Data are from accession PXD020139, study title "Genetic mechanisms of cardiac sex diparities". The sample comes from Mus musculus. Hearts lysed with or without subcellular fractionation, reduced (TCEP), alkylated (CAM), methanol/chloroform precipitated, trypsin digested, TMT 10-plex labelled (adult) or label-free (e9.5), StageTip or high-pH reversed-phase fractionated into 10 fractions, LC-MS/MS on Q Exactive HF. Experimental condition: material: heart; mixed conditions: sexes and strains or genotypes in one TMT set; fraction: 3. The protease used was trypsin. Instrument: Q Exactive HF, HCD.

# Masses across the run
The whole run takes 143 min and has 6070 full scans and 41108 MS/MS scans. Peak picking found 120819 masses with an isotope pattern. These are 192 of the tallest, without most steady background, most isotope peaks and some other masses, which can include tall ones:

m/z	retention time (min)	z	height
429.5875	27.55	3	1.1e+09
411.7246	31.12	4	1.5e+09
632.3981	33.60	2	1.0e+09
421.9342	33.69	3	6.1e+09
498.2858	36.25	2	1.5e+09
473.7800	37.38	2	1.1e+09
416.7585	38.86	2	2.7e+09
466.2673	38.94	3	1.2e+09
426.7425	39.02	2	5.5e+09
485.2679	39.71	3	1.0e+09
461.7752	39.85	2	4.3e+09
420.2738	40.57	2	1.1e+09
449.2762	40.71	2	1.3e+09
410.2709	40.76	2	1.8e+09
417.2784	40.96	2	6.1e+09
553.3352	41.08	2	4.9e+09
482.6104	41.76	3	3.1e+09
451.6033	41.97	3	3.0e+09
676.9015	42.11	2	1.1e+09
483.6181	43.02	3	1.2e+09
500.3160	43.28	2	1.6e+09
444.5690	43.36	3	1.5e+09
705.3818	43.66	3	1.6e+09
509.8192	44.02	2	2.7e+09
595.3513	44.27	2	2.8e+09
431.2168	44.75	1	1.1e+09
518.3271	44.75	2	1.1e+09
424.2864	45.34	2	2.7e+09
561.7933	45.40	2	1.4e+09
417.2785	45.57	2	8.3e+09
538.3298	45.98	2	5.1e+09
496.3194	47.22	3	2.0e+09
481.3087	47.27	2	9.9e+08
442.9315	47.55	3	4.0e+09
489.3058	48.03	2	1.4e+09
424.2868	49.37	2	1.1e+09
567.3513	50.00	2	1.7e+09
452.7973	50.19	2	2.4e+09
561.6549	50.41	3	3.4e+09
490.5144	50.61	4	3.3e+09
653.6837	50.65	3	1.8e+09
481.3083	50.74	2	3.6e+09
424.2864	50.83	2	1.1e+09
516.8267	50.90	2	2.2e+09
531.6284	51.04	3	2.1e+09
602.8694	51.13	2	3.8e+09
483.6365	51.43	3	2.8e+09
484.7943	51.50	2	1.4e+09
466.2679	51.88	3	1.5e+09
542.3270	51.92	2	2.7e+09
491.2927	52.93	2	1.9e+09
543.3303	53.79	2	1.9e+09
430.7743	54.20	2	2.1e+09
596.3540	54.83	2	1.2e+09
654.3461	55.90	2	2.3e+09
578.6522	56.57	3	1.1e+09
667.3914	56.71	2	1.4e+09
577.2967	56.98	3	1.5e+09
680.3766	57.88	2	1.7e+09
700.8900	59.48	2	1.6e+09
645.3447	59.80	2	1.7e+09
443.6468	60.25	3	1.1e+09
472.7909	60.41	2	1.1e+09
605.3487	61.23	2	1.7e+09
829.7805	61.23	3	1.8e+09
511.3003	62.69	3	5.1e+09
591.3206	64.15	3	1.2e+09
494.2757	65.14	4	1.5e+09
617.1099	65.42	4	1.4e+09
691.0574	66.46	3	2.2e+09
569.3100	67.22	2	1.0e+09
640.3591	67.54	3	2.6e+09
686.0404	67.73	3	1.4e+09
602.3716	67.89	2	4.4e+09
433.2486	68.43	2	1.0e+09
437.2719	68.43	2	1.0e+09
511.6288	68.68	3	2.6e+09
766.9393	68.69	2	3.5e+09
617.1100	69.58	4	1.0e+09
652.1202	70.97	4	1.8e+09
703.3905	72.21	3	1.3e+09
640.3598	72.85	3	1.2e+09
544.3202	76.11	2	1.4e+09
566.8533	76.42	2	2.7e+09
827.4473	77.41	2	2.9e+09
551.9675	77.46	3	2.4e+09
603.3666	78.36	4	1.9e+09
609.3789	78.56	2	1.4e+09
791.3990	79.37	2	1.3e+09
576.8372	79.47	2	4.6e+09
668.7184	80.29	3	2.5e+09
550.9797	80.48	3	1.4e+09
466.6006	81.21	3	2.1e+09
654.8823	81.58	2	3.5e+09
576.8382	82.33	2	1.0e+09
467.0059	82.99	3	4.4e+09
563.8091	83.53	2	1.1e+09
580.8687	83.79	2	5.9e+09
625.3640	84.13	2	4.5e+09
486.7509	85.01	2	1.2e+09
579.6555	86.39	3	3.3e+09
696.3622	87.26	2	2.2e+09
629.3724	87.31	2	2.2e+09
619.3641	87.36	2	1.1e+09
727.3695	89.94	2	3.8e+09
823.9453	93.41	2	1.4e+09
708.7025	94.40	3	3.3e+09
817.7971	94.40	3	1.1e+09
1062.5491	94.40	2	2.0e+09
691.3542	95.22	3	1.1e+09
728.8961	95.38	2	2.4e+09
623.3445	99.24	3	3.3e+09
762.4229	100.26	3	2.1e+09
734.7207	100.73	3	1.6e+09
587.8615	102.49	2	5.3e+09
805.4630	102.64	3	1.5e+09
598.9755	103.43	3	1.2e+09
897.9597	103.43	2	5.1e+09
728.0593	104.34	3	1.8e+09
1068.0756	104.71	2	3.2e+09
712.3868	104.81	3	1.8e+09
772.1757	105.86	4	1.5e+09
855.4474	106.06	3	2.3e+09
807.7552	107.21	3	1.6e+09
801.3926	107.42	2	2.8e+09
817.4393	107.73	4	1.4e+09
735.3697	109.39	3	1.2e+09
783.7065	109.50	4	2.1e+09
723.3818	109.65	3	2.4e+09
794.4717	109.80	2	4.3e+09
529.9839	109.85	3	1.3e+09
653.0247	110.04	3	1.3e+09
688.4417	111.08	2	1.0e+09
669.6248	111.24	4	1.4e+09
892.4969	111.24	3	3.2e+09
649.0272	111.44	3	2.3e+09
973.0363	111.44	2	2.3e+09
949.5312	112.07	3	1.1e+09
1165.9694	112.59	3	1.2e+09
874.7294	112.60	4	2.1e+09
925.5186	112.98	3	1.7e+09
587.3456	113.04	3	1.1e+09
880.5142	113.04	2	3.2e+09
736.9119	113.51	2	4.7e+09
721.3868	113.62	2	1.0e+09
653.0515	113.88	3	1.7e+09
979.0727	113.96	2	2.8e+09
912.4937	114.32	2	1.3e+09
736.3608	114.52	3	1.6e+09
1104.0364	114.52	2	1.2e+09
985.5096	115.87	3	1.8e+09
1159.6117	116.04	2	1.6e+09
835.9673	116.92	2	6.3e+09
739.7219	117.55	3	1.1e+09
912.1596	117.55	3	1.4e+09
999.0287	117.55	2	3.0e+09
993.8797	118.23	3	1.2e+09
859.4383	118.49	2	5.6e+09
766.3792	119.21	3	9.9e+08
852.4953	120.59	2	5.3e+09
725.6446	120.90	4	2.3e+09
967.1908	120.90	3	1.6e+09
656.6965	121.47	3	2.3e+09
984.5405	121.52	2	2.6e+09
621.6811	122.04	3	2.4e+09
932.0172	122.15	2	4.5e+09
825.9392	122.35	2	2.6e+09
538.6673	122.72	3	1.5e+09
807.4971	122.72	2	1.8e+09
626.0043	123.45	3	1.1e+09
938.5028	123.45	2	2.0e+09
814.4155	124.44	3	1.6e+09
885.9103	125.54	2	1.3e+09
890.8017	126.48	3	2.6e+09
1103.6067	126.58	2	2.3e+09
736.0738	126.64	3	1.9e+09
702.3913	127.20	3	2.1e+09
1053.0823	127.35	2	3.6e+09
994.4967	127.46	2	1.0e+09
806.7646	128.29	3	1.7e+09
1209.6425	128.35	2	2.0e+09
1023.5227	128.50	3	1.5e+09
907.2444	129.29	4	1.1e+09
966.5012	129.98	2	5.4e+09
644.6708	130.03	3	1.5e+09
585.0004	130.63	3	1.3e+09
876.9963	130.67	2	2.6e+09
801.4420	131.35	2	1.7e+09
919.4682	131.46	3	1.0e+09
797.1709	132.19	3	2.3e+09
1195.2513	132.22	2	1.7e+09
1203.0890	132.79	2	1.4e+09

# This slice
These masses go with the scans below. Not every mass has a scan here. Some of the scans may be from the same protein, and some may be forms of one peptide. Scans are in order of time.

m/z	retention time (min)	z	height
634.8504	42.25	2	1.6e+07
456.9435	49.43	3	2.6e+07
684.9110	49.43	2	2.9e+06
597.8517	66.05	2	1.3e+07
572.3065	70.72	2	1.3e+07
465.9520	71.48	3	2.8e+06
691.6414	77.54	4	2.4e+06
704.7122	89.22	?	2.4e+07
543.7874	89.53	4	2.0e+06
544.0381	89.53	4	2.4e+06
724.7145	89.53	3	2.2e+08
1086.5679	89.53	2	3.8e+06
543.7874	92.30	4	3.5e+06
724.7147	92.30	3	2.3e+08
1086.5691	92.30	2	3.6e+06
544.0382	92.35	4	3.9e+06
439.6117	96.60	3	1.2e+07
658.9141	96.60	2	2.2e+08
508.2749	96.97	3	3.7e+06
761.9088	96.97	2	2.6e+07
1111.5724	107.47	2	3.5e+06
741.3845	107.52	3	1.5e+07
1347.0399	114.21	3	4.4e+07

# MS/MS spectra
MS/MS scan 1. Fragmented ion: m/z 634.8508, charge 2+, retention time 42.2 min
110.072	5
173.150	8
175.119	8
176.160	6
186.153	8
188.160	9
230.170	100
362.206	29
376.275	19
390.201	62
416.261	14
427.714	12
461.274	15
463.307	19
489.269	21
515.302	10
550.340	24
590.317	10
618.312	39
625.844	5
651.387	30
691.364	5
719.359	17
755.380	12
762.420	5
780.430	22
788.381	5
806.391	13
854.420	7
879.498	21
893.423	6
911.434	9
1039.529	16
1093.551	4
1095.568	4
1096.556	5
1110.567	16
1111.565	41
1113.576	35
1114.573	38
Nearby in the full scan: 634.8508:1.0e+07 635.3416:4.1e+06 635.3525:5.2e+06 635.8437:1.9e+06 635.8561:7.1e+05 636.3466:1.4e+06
Leading candidate: [TMT6plex]-C[Carbamidomethyl]VETSSK[TMT6plex], very strong, 99%
Fragment assignments: 376.28 [y1], 463.31 [y2], 550.34 [y3], 651.39 [y4], 780.43 [y5], 879.50 [y6], 390.20 [b1], 489.27 [b2], 618.31 [b3], 719.36 [b4], 806.39 [b5], 893.42 [b6], 762.42 [y5-H2O], 788.38 [b5-H2O], 362.21 [a1], 461.27 [a2], 590.32 [a3], 691.36 [a4], 625.84 [prec-H2O(2+)], 230.17 [tag ion]
Apparently also in the isolation window: [TMT6plex]-LGDSHDLQR/2 at m/z 635.34, with 175.12 [y1], 416.26 [y3], 515.30 [b3], 755.38 [y6], 854.42 [b6], 1095.57 [b8]

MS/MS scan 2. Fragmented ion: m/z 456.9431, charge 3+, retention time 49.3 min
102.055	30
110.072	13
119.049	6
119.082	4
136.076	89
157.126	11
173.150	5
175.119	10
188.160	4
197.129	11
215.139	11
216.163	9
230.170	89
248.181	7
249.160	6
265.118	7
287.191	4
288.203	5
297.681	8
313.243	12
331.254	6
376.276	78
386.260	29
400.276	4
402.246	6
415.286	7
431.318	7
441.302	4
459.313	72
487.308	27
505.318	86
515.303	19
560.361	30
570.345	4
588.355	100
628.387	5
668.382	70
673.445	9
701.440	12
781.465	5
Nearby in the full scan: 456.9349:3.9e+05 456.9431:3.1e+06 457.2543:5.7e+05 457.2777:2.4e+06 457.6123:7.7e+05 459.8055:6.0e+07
Leading candidate: TK[TMT6plex]ELYEK[TMT6plex], very strong, 99%
Fragment assignments: 376.28 [y1], 505.32 [y2], 668.38 [y3], 781.47 [y4], 459.31 [b2], 588.36 [b3], 701.44 [b4], 487.31 [y2-H2O], 441.30 [b2-H2O], 570.35 [b3-H2O], 431.32 [a2], 560.36 [a3], 673.45 [a4], 102.06 [Imm-E], 136.08 [Imm-Y], 230.17 [tag ion]

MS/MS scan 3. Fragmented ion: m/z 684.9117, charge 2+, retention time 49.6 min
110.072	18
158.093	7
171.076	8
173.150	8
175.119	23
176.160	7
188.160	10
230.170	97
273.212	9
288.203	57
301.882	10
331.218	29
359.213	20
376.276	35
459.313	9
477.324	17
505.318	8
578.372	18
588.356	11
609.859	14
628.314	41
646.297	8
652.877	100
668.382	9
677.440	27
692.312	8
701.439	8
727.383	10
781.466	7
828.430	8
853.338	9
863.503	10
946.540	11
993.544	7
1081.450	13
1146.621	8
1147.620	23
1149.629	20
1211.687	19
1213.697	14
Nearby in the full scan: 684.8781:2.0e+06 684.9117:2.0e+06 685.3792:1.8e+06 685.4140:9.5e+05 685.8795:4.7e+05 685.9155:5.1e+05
Same neutral mass as scan 2, at another charge and at about the same time. Recurring here: that scan's b2, b3, b4, y1, y2, y3 and y4.
Leading candidate: TK[TMT6plex]ELYEK[TMT6plex], moderate, 75%
Fragment assignments: 376.28 [y1], 505.32 [y2], 668.38 [y3], 781.47 [y4], 459.31 [b2], 588.36 [b3], 701.44 [b4], 993.54 [b6], 230.17 [tag ion]

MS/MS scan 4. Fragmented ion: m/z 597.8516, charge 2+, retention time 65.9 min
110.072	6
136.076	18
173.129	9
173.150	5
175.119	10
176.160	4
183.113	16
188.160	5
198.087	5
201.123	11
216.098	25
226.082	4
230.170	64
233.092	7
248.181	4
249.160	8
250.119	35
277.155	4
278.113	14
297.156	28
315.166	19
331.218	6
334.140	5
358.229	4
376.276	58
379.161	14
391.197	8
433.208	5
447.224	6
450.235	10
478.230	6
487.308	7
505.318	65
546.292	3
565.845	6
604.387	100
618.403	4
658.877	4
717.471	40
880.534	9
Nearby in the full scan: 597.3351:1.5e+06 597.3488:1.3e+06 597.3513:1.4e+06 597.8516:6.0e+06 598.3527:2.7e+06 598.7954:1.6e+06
Leading candidate: VTNYIVEK[TMT6plex], very strong, 99%
Fragment assignments: 376.28 [y1], 505.32 [y2], 604.39 [y3], 717.47 [y4], 880.53 [y5], 201.12 [b2], 315.17 [b3], 478.23 [b4], 487.31 [y2-H2O], 183.11 [b2-H2O], 297.16 [b3-H2O], 173.13 [a2], 450.24 [a4], 198.09 [internal TN-H2O], 216.10 [internal TN], 249.16 [internal YI-CO], 250.12 [internal NY-CO], 277.16 [internal YI], 278.11 [internal NY], 379.16 [internal TNY], 391.20 [internal NYI], 136.08 [Imm-Y], 230.17 [tag ion]

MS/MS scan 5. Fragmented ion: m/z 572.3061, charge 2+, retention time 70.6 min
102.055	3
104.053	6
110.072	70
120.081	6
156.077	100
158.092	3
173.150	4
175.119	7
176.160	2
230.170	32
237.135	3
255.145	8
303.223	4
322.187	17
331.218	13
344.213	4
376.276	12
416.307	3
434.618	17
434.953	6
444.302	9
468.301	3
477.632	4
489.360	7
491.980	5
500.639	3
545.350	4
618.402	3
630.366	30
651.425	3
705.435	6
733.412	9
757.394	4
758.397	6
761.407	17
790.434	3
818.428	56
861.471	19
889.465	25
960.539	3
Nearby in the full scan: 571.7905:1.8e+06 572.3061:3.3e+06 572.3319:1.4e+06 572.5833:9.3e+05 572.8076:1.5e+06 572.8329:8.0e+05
Leading candidate: [TMT6plex]-TLEGMGAVH, very strong, 99%
Fragment assignments: 156.08 [y1], 255.15 [y2], 331.22 [b1], 444.30 [b2], 630.37 [b4], 761.41 [b5], 818.43 [b6], 889.47 [b7], 237.14 [y2-H2O], 303.22 [a1], 416.31 [a2], 545.35 [a3], 733.41 [a5], 790.43 [a6], 861.47 [a7], 102.06 [Imm-E], 104.05 [Imm-M], 110.07 [Imm-H], 230.17 [tag ion]

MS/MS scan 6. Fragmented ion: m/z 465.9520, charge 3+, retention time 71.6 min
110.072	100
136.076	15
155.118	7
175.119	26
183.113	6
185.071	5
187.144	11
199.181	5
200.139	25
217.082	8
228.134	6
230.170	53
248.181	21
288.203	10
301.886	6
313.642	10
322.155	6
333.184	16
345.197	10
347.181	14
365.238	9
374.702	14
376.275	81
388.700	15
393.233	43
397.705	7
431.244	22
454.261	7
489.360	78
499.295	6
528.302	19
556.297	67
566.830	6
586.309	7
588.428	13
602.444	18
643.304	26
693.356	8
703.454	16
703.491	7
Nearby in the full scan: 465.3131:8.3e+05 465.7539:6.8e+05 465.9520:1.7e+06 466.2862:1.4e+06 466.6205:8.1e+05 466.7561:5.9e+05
Leading candidate: [TMT6plex]-YYHTLIK[TMT6plex], very strong, 99%
Fragment assignments: 376.28 [y1], 489.36 [y2], 602.44 [y3], 703.49 [y4], 393.23 [b1], 556.30 [b2], 693.36 [b3], 347.18 [b3(2+)], 397.71 [b4(2+)], 388.70 [b4-H2O(2+)], 365.24 [a1], 528.30 [a2], 110.07 [Imm-H], 136.08 [Imm-Y], 230.17 [tag ion]

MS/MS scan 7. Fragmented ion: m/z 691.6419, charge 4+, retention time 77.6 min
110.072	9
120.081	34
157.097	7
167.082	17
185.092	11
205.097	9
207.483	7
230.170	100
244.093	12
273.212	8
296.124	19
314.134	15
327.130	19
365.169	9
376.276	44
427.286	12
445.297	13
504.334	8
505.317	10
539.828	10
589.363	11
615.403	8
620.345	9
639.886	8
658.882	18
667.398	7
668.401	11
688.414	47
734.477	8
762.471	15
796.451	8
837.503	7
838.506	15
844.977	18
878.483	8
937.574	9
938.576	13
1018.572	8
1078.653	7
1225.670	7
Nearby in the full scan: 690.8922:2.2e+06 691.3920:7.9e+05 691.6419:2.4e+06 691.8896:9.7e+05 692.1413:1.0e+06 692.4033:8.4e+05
Leading candidate: FGLSK[TMT6plex]PSEPSEPTVTK[TMT6plex]EDK[TMT6plex], very strong, 99%
Fragment assignments: 376.28 [y1], 620.35 [y3], 1078.65 [y5], 539.83 [y5(2+)], 589.36 [y6(2+)], 639.89 [y7(2+)], 688.41 [y8(2+)], 796.45 [y10(2+)], 844.98 [y11(2+)], 205.10 [b2], 762.47 [b5], 734.48 [a5], 296.12 [internal PSE-H2O], 314.13 [internal PSE], 615.40 [internal GLSK[TMT6plex]], 120.08 [Imm-F], 230.17 [tag ion]

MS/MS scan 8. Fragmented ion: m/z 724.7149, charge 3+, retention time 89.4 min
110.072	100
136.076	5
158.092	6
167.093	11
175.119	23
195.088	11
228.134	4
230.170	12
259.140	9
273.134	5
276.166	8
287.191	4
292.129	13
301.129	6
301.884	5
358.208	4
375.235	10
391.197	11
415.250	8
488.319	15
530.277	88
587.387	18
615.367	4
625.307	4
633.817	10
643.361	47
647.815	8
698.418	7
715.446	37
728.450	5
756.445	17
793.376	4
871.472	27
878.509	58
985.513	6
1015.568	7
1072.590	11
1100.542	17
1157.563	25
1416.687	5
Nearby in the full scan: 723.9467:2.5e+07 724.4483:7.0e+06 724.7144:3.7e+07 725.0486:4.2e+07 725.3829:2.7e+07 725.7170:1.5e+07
Leading candidate: [TMT6plex]-GQDLIDNN[Deamidated]GHYQVIVTR, very strong, 98%
Fragment assignments: 175.12 [y1], 276.17 [y2], 375.24 [y3], 488.32 [y4], 587.39 [y5], 715.45 [y6], 878.51 [y7], 1015.57 [y8], 1072.59 [y9], 1416.69 [y12], 287.19 [b1], 415.25 [b2], 530.28 [b3], 643.36 [b4], 756.45 [b5], 871.47 [b6], 985.51 [b7], 1100.54 [b8], 1157.56 [b9], 647.82 [b10(2+)], 793.38 [b12(2+)], 158.09 [y1-NH3], 259.14 [y2-NH3], 358.21 [y3-NH3], 698.42 [y6-NH3], 615.37 [a4], 728.45 [a5], 167.09 [internal GH-CO], 195.09 [internal GH], 228.13 [internal QV], 273.13 [internal HY-CO], 292.13 [internal YQ], 301.13 [internal HY], 391.20 [internal YQV], 110.07 [Imm-H], 136.08 [Imm-Y], 230.17 [tag ion]

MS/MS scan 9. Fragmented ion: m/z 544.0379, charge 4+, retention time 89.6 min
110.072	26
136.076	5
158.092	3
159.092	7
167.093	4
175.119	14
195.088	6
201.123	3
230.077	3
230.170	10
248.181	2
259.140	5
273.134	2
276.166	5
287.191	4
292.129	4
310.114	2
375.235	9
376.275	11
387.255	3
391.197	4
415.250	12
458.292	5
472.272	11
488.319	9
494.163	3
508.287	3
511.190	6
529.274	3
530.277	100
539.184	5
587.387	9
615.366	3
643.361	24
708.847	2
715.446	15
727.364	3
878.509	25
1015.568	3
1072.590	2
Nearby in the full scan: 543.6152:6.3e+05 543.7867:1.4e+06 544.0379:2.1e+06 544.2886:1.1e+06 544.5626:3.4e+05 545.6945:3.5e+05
Leading candidate: [TMT6plex]-GQDLIDNN[Deamidated]GHYQVIVTR with an M+1 precursor, moderate, 75% or [TMT6plex]-GQDLIDN[Deamidated]NGHYQVIVTR with an M+1 precursor, very weak, 15%
Fragment assignments under the best match: 175.12 [y1], 276.17 [y2], 375.24 [y3], 488.32 [y4], 587.39 [y5], 715.45 [y6], 878.51 [y7], 1015.57 [y8], 508.29 [y8(2+)], 1072.59 [y9], 708.85 [y12(2+)], 287.19 [b1], 415.25 [b2], 530.28 [b3], 643.36 [b4], 158.09 [y1-NH3], 259.14 [y2-NH3], 387.26 [a2], 615.37 [a4], 167.09 [internal GH-CO], 195.09 [internal GH], 201.12 [internal VT], 230.08 [internal DN], 292.13 [internal YQ], 310.11 [internal N[Deamidated]GH], 391.20 [internal YQV], 110.07 [Imm-H], 136.08 [Imm-Y], 230.17 [tag ion]

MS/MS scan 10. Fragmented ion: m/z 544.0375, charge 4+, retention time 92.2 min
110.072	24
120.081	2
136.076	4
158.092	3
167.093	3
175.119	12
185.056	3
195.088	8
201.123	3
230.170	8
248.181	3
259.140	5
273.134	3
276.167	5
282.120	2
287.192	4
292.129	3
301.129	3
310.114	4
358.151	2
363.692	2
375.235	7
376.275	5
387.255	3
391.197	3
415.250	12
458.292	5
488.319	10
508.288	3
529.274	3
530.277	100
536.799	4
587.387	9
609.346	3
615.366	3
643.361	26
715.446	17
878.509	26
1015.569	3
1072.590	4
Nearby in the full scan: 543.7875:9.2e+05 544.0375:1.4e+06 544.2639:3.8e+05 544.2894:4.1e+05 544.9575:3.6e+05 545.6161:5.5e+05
Leading candidate: [TMT6plex]-GQDLIDNN[Deamidated]GHYQVIVTR with an M+1 precursor, moderate, 80% or [TMT6plex]-GQDLIDN[Deamidated]NGHYQVIVTR with an M+1 precursor, very weak, 10%
Fragment assignments under the best match: 175.12 [y1], 276.17 [y2], 375.24 [y3], 488.32 [y4], 587.39 [y5], 715.45 [y6], 878.51 [y7], 1015.57 [y8], 508.29 [y8(2+)], 1072.59 [y9], 536.80 [y9(2+)], 287.19 [b1], 415.25 [b2], 530.28 [b3], 643.36 [b4], 158.09 [y1-NH3], 259.14 [y2-NH3], 387.26 [a2], 615.37 [a4], 167.09 [internal GH-CO], 195.09 [internal GH], 201.12 [internal VT], 273.13 [internal HY-CO], 292.13 [internal YQ], 301.13 [internal HY], 310.11 [internal N[Deamidated]GH], 358.15 [internal GHY], 391.20 [internal YQV], 110.07 [Imm-H], 136.08 [Imm-Y], 230.17 [tag ion]

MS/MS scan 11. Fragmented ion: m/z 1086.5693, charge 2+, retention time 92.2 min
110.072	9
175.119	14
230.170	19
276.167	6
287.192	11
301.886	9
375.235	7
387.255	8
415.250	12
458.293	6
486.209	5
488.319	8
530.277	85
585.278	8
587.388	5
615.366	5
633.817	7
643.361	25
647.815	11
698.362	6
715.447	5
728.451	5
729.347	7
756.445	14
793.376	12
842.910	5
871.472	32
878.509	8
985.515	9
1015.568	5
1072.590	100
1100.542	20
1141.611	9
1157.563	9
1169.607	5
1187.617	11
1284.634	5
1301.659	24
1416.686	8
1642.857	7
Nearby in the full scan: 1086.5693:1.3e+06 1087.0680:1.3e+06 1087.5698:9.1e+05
The same neutral mass as scan 8, at another charge, but 3 min later. Shared peaks include scan 8's y3, y4, y5, y6, y7, y8, y9 and y12.
Leading candidate: [TMT6plex]-GQDLIDNN[Deamidated]GHYQVIVTR, very strong, 99%
Fragment assignments: 175.12 [y1], 276.17 [y2], 375.24 [y3], 488.32 [y4], 587.39 [y5], 715.45 [y6], 878.51 [y7], 1015.57 [y8], 1072.59 [y9], 1187.62 [y10], 1301.66 [y11], 1416.69 [y12], 1642.86 [y14], 287.19 [b1], 415.25 [b2], 530.28 [b3], 643.36 [b4], 756.45 [b5], 871.47 [b6], 985.52 [b7], 1100.54 [b8], 1157.56 [b9], 647.82 [b10(2+)], 729.35 [b11(2+)], 793.38 [b12(2+)], 842.91 [b13(2+)], 1169.61 [y10-H2O], 1284.63 [y11-NH3], 387.26 [a2], 615.37 [a4], 728.45 [a5], 486.21 [internal GHYQ], 110.07 [Imm-H], 230.17 [tag ion]

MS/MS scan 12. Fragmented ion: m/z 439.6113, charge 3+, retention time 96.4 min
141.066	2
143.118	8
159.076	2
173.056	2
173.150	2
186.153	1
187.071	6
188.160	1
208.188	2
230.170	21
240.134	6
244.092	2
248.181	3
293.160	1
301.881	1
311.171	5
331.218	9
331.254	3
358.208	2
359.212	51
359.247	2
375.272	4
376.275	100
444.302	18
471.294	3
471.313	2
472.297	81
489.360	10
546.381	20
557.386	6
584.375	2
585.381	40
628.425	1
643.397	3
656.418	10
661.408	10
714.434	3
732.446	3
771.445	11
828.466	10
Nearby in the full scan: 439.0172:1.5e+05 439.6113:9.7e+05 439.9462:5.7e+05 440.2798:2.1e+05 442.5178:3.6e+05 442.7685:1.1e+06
Leading candidate: [TMT6plex]-EIIADGLK[TMT6plex], very strong, 99%
Fragment assignments: 376.28 [y1], 489.36 [y2], 546.38 [y3], 661.41 [y4], 732.45 [y5], 359.21 [b1], 472.30 [b2], 585.38 [b3], 656.42 [b4], 771.45 [b5], 828.47 [b6], 359.25 [y1-NH3], 643.40 [y4-H2O], 714.43 [y5-H2O], 471.29 [y7-NH3(2+)], 331.22 [a1], 444.30 [a2], 557.39 [a3], 628.43 [a4], 159.08 [internal AD-CO], 173.06 [internal DG], 187.07 [internal AD], 244.09 [internal ADG], 230.17 [tag ion]

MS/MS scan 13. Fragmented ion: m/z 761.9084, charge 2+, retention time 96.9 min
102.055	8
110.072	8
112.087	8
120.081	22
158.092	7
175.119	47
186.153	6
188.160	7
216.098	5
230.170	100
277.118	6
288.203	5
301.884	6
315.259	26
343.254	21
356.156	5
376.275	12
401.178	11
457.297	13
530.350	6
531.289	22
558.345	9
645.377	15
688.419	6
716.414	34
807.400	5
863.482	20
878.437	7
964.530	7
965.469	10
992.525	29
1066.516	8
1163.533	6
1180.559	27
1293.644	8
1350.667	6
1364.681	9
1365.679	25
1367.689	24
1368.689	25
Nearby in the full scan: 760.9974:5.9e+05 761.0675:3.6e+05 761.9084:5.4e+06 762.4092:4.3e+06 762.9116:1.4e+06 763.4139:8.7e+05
Leading candidate: [TMT6plex]-INTSAFELNER, very strong, 99%
Fragment assignments: 175.12 [y1], 531.29 [y4], 807.40 [y6], 878.44 [y7], 965.47 [y8], 1066.52 [y9], 1180.56 [y10], 343.25 [b1], 457.30 [b2], 558.35 [b3], 645.38 [b4], 716.41 [b5], 863.48 [b6], 992.53 [b7], 158.09 [y1-NH3], 401.18 [y3-NH3], 1163.53 [y10-NH3], 315.26 [a1], 530.35 [a3], 688.42 [a5], 964.53 [a7], 216.10 [internal NT], 277.12 [internal FE], 102.06 [Imm-E], 112.09 [Imm-R-NH3], 120.08 [Imm-F], 230.17 [tag ion]

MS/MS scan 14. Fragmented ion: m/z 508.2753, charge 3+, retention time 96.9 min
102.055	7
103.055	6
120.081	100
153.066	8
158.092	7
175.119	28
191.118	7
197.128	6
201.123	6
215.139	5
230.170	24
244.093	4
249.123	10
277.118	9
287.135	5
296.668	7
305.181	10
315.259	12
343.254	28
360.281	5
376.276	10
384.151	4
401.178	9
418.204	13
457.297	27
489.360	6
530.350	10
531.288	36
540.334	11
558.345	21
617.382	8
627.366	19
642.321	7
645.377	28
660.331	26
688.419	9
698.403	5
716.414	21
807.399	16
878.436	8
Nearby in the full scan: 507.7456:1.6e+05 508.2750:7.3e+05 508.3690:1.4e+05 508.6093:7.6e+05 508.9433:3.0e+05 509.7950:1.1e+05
Same neutral mass as scan 13, at another charge and at about the same time. The peaks in common include that scan's b2, b3, b4, b5, y1, y4, y6 and y7.
Leading candidate: [TMT6plex]-INTSAFELNER, very strong, 99%
Fragment assignments: 175.12 [y1], 418.20 [y3], 531.29 [y4], 660.33 [y5], 807.40 [y6], 878.44 [y7], 343.25 [b1], 457.30 [b2], 558.35 [b3], 645.38 [b4], 716.41 [b5], 158.09 [y1-NH3], 287.14 [y2-NH3], 401.18 [y3-NH3], 642.32 [y5-H2O], 540.33 [b3-H2O], 627.37 [b4-H2O], 698.40 [b5-H2O], 315.26 [a1], 530.35 [a3], 617.38 [a4], 688.42 [a5], 244.09 [internal NE], 249.12 [internal FE-CO], 277.12 [internal FE], 102.06 [Imm-E], 120.08 [Imm-F], 230.17 [tag ion]

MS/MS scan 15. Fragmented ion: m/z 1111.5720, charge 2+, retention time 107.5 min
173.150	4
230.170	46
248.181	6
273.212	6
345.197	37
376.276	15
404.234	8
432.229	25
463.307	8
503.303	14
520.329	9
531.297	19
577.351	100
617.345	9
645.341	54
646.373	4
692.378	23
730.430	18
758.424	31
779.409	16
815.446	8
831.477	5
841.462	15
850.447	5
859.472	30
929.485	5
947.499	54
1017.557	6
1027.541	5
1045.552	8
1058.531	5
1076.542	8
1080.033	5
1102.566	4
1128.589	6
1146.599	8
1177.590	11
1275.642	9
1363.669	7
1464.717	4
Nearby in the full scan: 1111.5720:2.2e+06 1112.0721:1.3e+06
Leading candidate: [TMT6plex]-DSVNLTWTEPASDGGSK[TMT6plex], very strong, 99%
Fragment assignments: 376.28 [y1], 463.31 [y2], 520.33 [y3], 577.35 [y4], 692.38 [y5], 779.41 [y6], 850.45 [y7], 947.50 [y8], 1076.54 [y9], 1177.59 [y10], 1363.67 [y11], 1464.72 [y12], 345.20 [b1], 432.23 [b2], 531.30 [b3], 645.34 [b4], 758.42 [b5], 859.47 [b6], 1045.55 [b7], 1146.60 [b8], 1275.64 [b9], 929.49 [y8-H2O], 1058.53 [y9-H2O], 841.46 [b6-H2O], 1027.54 [b7-H2O], 1128.59 [b8-H2O], 404.23 [a2], 503.30 [a3], 617.35 [a4], 730.43 [a5], 831.48 [a6], 1017.56 [a7], 1102.57 [prec-H2O(2+)], 230.17 [tag ion]

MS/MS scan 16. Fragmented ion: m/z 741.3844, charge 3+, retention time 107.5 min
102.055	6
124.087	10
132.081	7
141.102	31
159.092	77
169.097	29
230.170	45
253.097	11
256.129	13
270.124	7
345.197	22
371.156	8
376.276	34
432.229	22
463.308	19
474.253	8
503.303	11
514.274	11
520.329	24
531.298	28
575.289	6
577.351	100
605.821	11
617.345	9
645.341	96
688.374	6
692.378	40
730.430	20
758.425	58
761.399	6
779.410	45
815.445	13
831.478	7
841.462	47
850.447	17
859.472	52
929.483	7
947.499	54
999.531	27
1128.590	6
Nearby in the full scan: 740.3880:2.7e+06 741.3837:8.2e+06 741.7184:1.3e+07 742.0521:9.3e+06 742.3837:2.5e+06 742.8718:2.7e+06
Same neutral mass as scan 15, at another charge and at about the same time. The peaks in common include that scan's y1, y2, y3, y4, y5, y6, y7 and y8.
Leading candidate: [TMT6plex]-DSVNLTWTEPASDGGSK[TMT6plex], very strong, 99%
Fragment assignments: 376.28 [y1], 463.31 [y2], 520.33 [y3], 577.35 [y4], 692.38 [y5], 779.41 [y6], 850.45 [y7], 947.50 [y8], 474.25 [y8(2+)], 345.20 [b1], 432.23 [b2], 531.30 [b3], 645.34 [b4], 758.43 [b5], 859.47 [b6], 761.40 [y6-H2O], 929.48 [y8-H2O], 841.46 [b6-H2O], 1128.59 [b8-H2O], 503.30 [a3], 617.35 [a4], 730.43 [a5], 831.48 [a6], 141.10 [internal PA-CO], 169.10 [internal PA], 256.13 [internal PAS], 371.16 [internal PASD], 102.06 [Imm-E], 159.09 [Imm-W], 230.17 [tag ion]

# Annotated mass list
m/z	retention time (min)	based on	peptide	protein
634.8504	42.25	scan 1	[TMT6plex]-C[Carbamidomethyl]VETSSK[TMT6plex]	Ttn
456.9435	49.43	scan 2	TK[TMT6plex]ELYEK[TMT6plex]	Ttn
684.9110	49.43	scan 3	TK[TMT6plex]ELYEK[TMT6plex] (uncertain)	Ttn, if the peptide is right
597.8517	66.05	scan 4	VTNYIVEK[TMT6plex]	Ttn
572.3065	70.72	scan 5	[TMT6plex]-TLEGMGAVH	Ttn
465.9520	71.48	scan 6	[TMT6plex]-YYHTLIK[TMT6plex]	Ttn
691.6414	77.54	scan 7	FGLSK[TMT6plex]PSEPSEPTVTK[TMT6plex]EDK[TMT6plex]	Ttn
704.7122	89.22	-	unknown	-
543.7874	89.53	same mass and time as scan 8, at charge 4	[TMT6plex]-GQDLIDNN[Deamidated]GHYQVIVTR	Ttn
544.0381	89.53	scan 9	[TMT6plex]-GQDLIDNN[Deamidated]GHYQVIVTR with an M+1 precursor (uncertain)	Ttn
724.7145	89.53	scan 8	[TMT6plex]-GQDLIDNN[Deamidated]GHYQVIVTR	Ttn
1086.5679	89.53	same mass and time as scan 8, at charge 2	[TMT6plex]-GQDLIDNN[Deamidated]GHYQVIVTR	Ttn
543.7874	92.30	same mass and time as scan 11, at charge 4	[TMT6plex]-GQDLIDNN[Deamidated]GHYQVIVTR	Ttn
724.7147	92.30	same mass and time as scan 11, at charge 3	[TMT6plex]-GQDLIDNN[Deamidated]GHYQVIVTR	Ttn
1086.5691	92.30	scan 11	[TMT6plex]-GQDLIDNN[Deamidated]GHYQVIVTR	Ttn
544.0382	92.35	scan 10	[TMT6plex]-GQDLIDNN[Deamidated]GHYQVIVTR with an M+1 precursor (uncertain)	Ttn
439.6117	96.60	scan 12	[TMT6plex]-EIIADGLK[TMT6plex]	Ttn
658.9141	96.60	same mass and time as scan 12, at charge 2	[TMT6plex]-EIIADGLK[TMT6plex]	Ttn
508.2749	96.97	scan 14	[TMT6plex]-INTSAFELNER	Ttn
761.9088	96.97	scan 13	[TMT6plex]-INTSAFELNER	Ttn
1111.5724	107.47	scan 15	[TMT6plex]-DSVNLTWTEPASDGGSK[TMT6plex]	Ttn
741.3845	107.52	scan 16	[TMT6plex]-DSVNLTWTEPASDGGSK[TMT6plex]	Ttn
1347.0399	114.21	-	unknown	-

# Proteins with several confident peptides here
- Scans 1, 2, 4, 5, 6, 7, 8, 9, 10, 11, 12, 13, 14, 15 and 16: 10 peptides of Titin (Ttn, A2ASS6). These scans cover residues 32756-32763, 32819-32827, 32853-32869, 32925-32949, 32989-33007, 33033-33039, 33057-33063, 33125-33135 and 33314-33320 of its 35213 residues. Scan 3 may belong here too.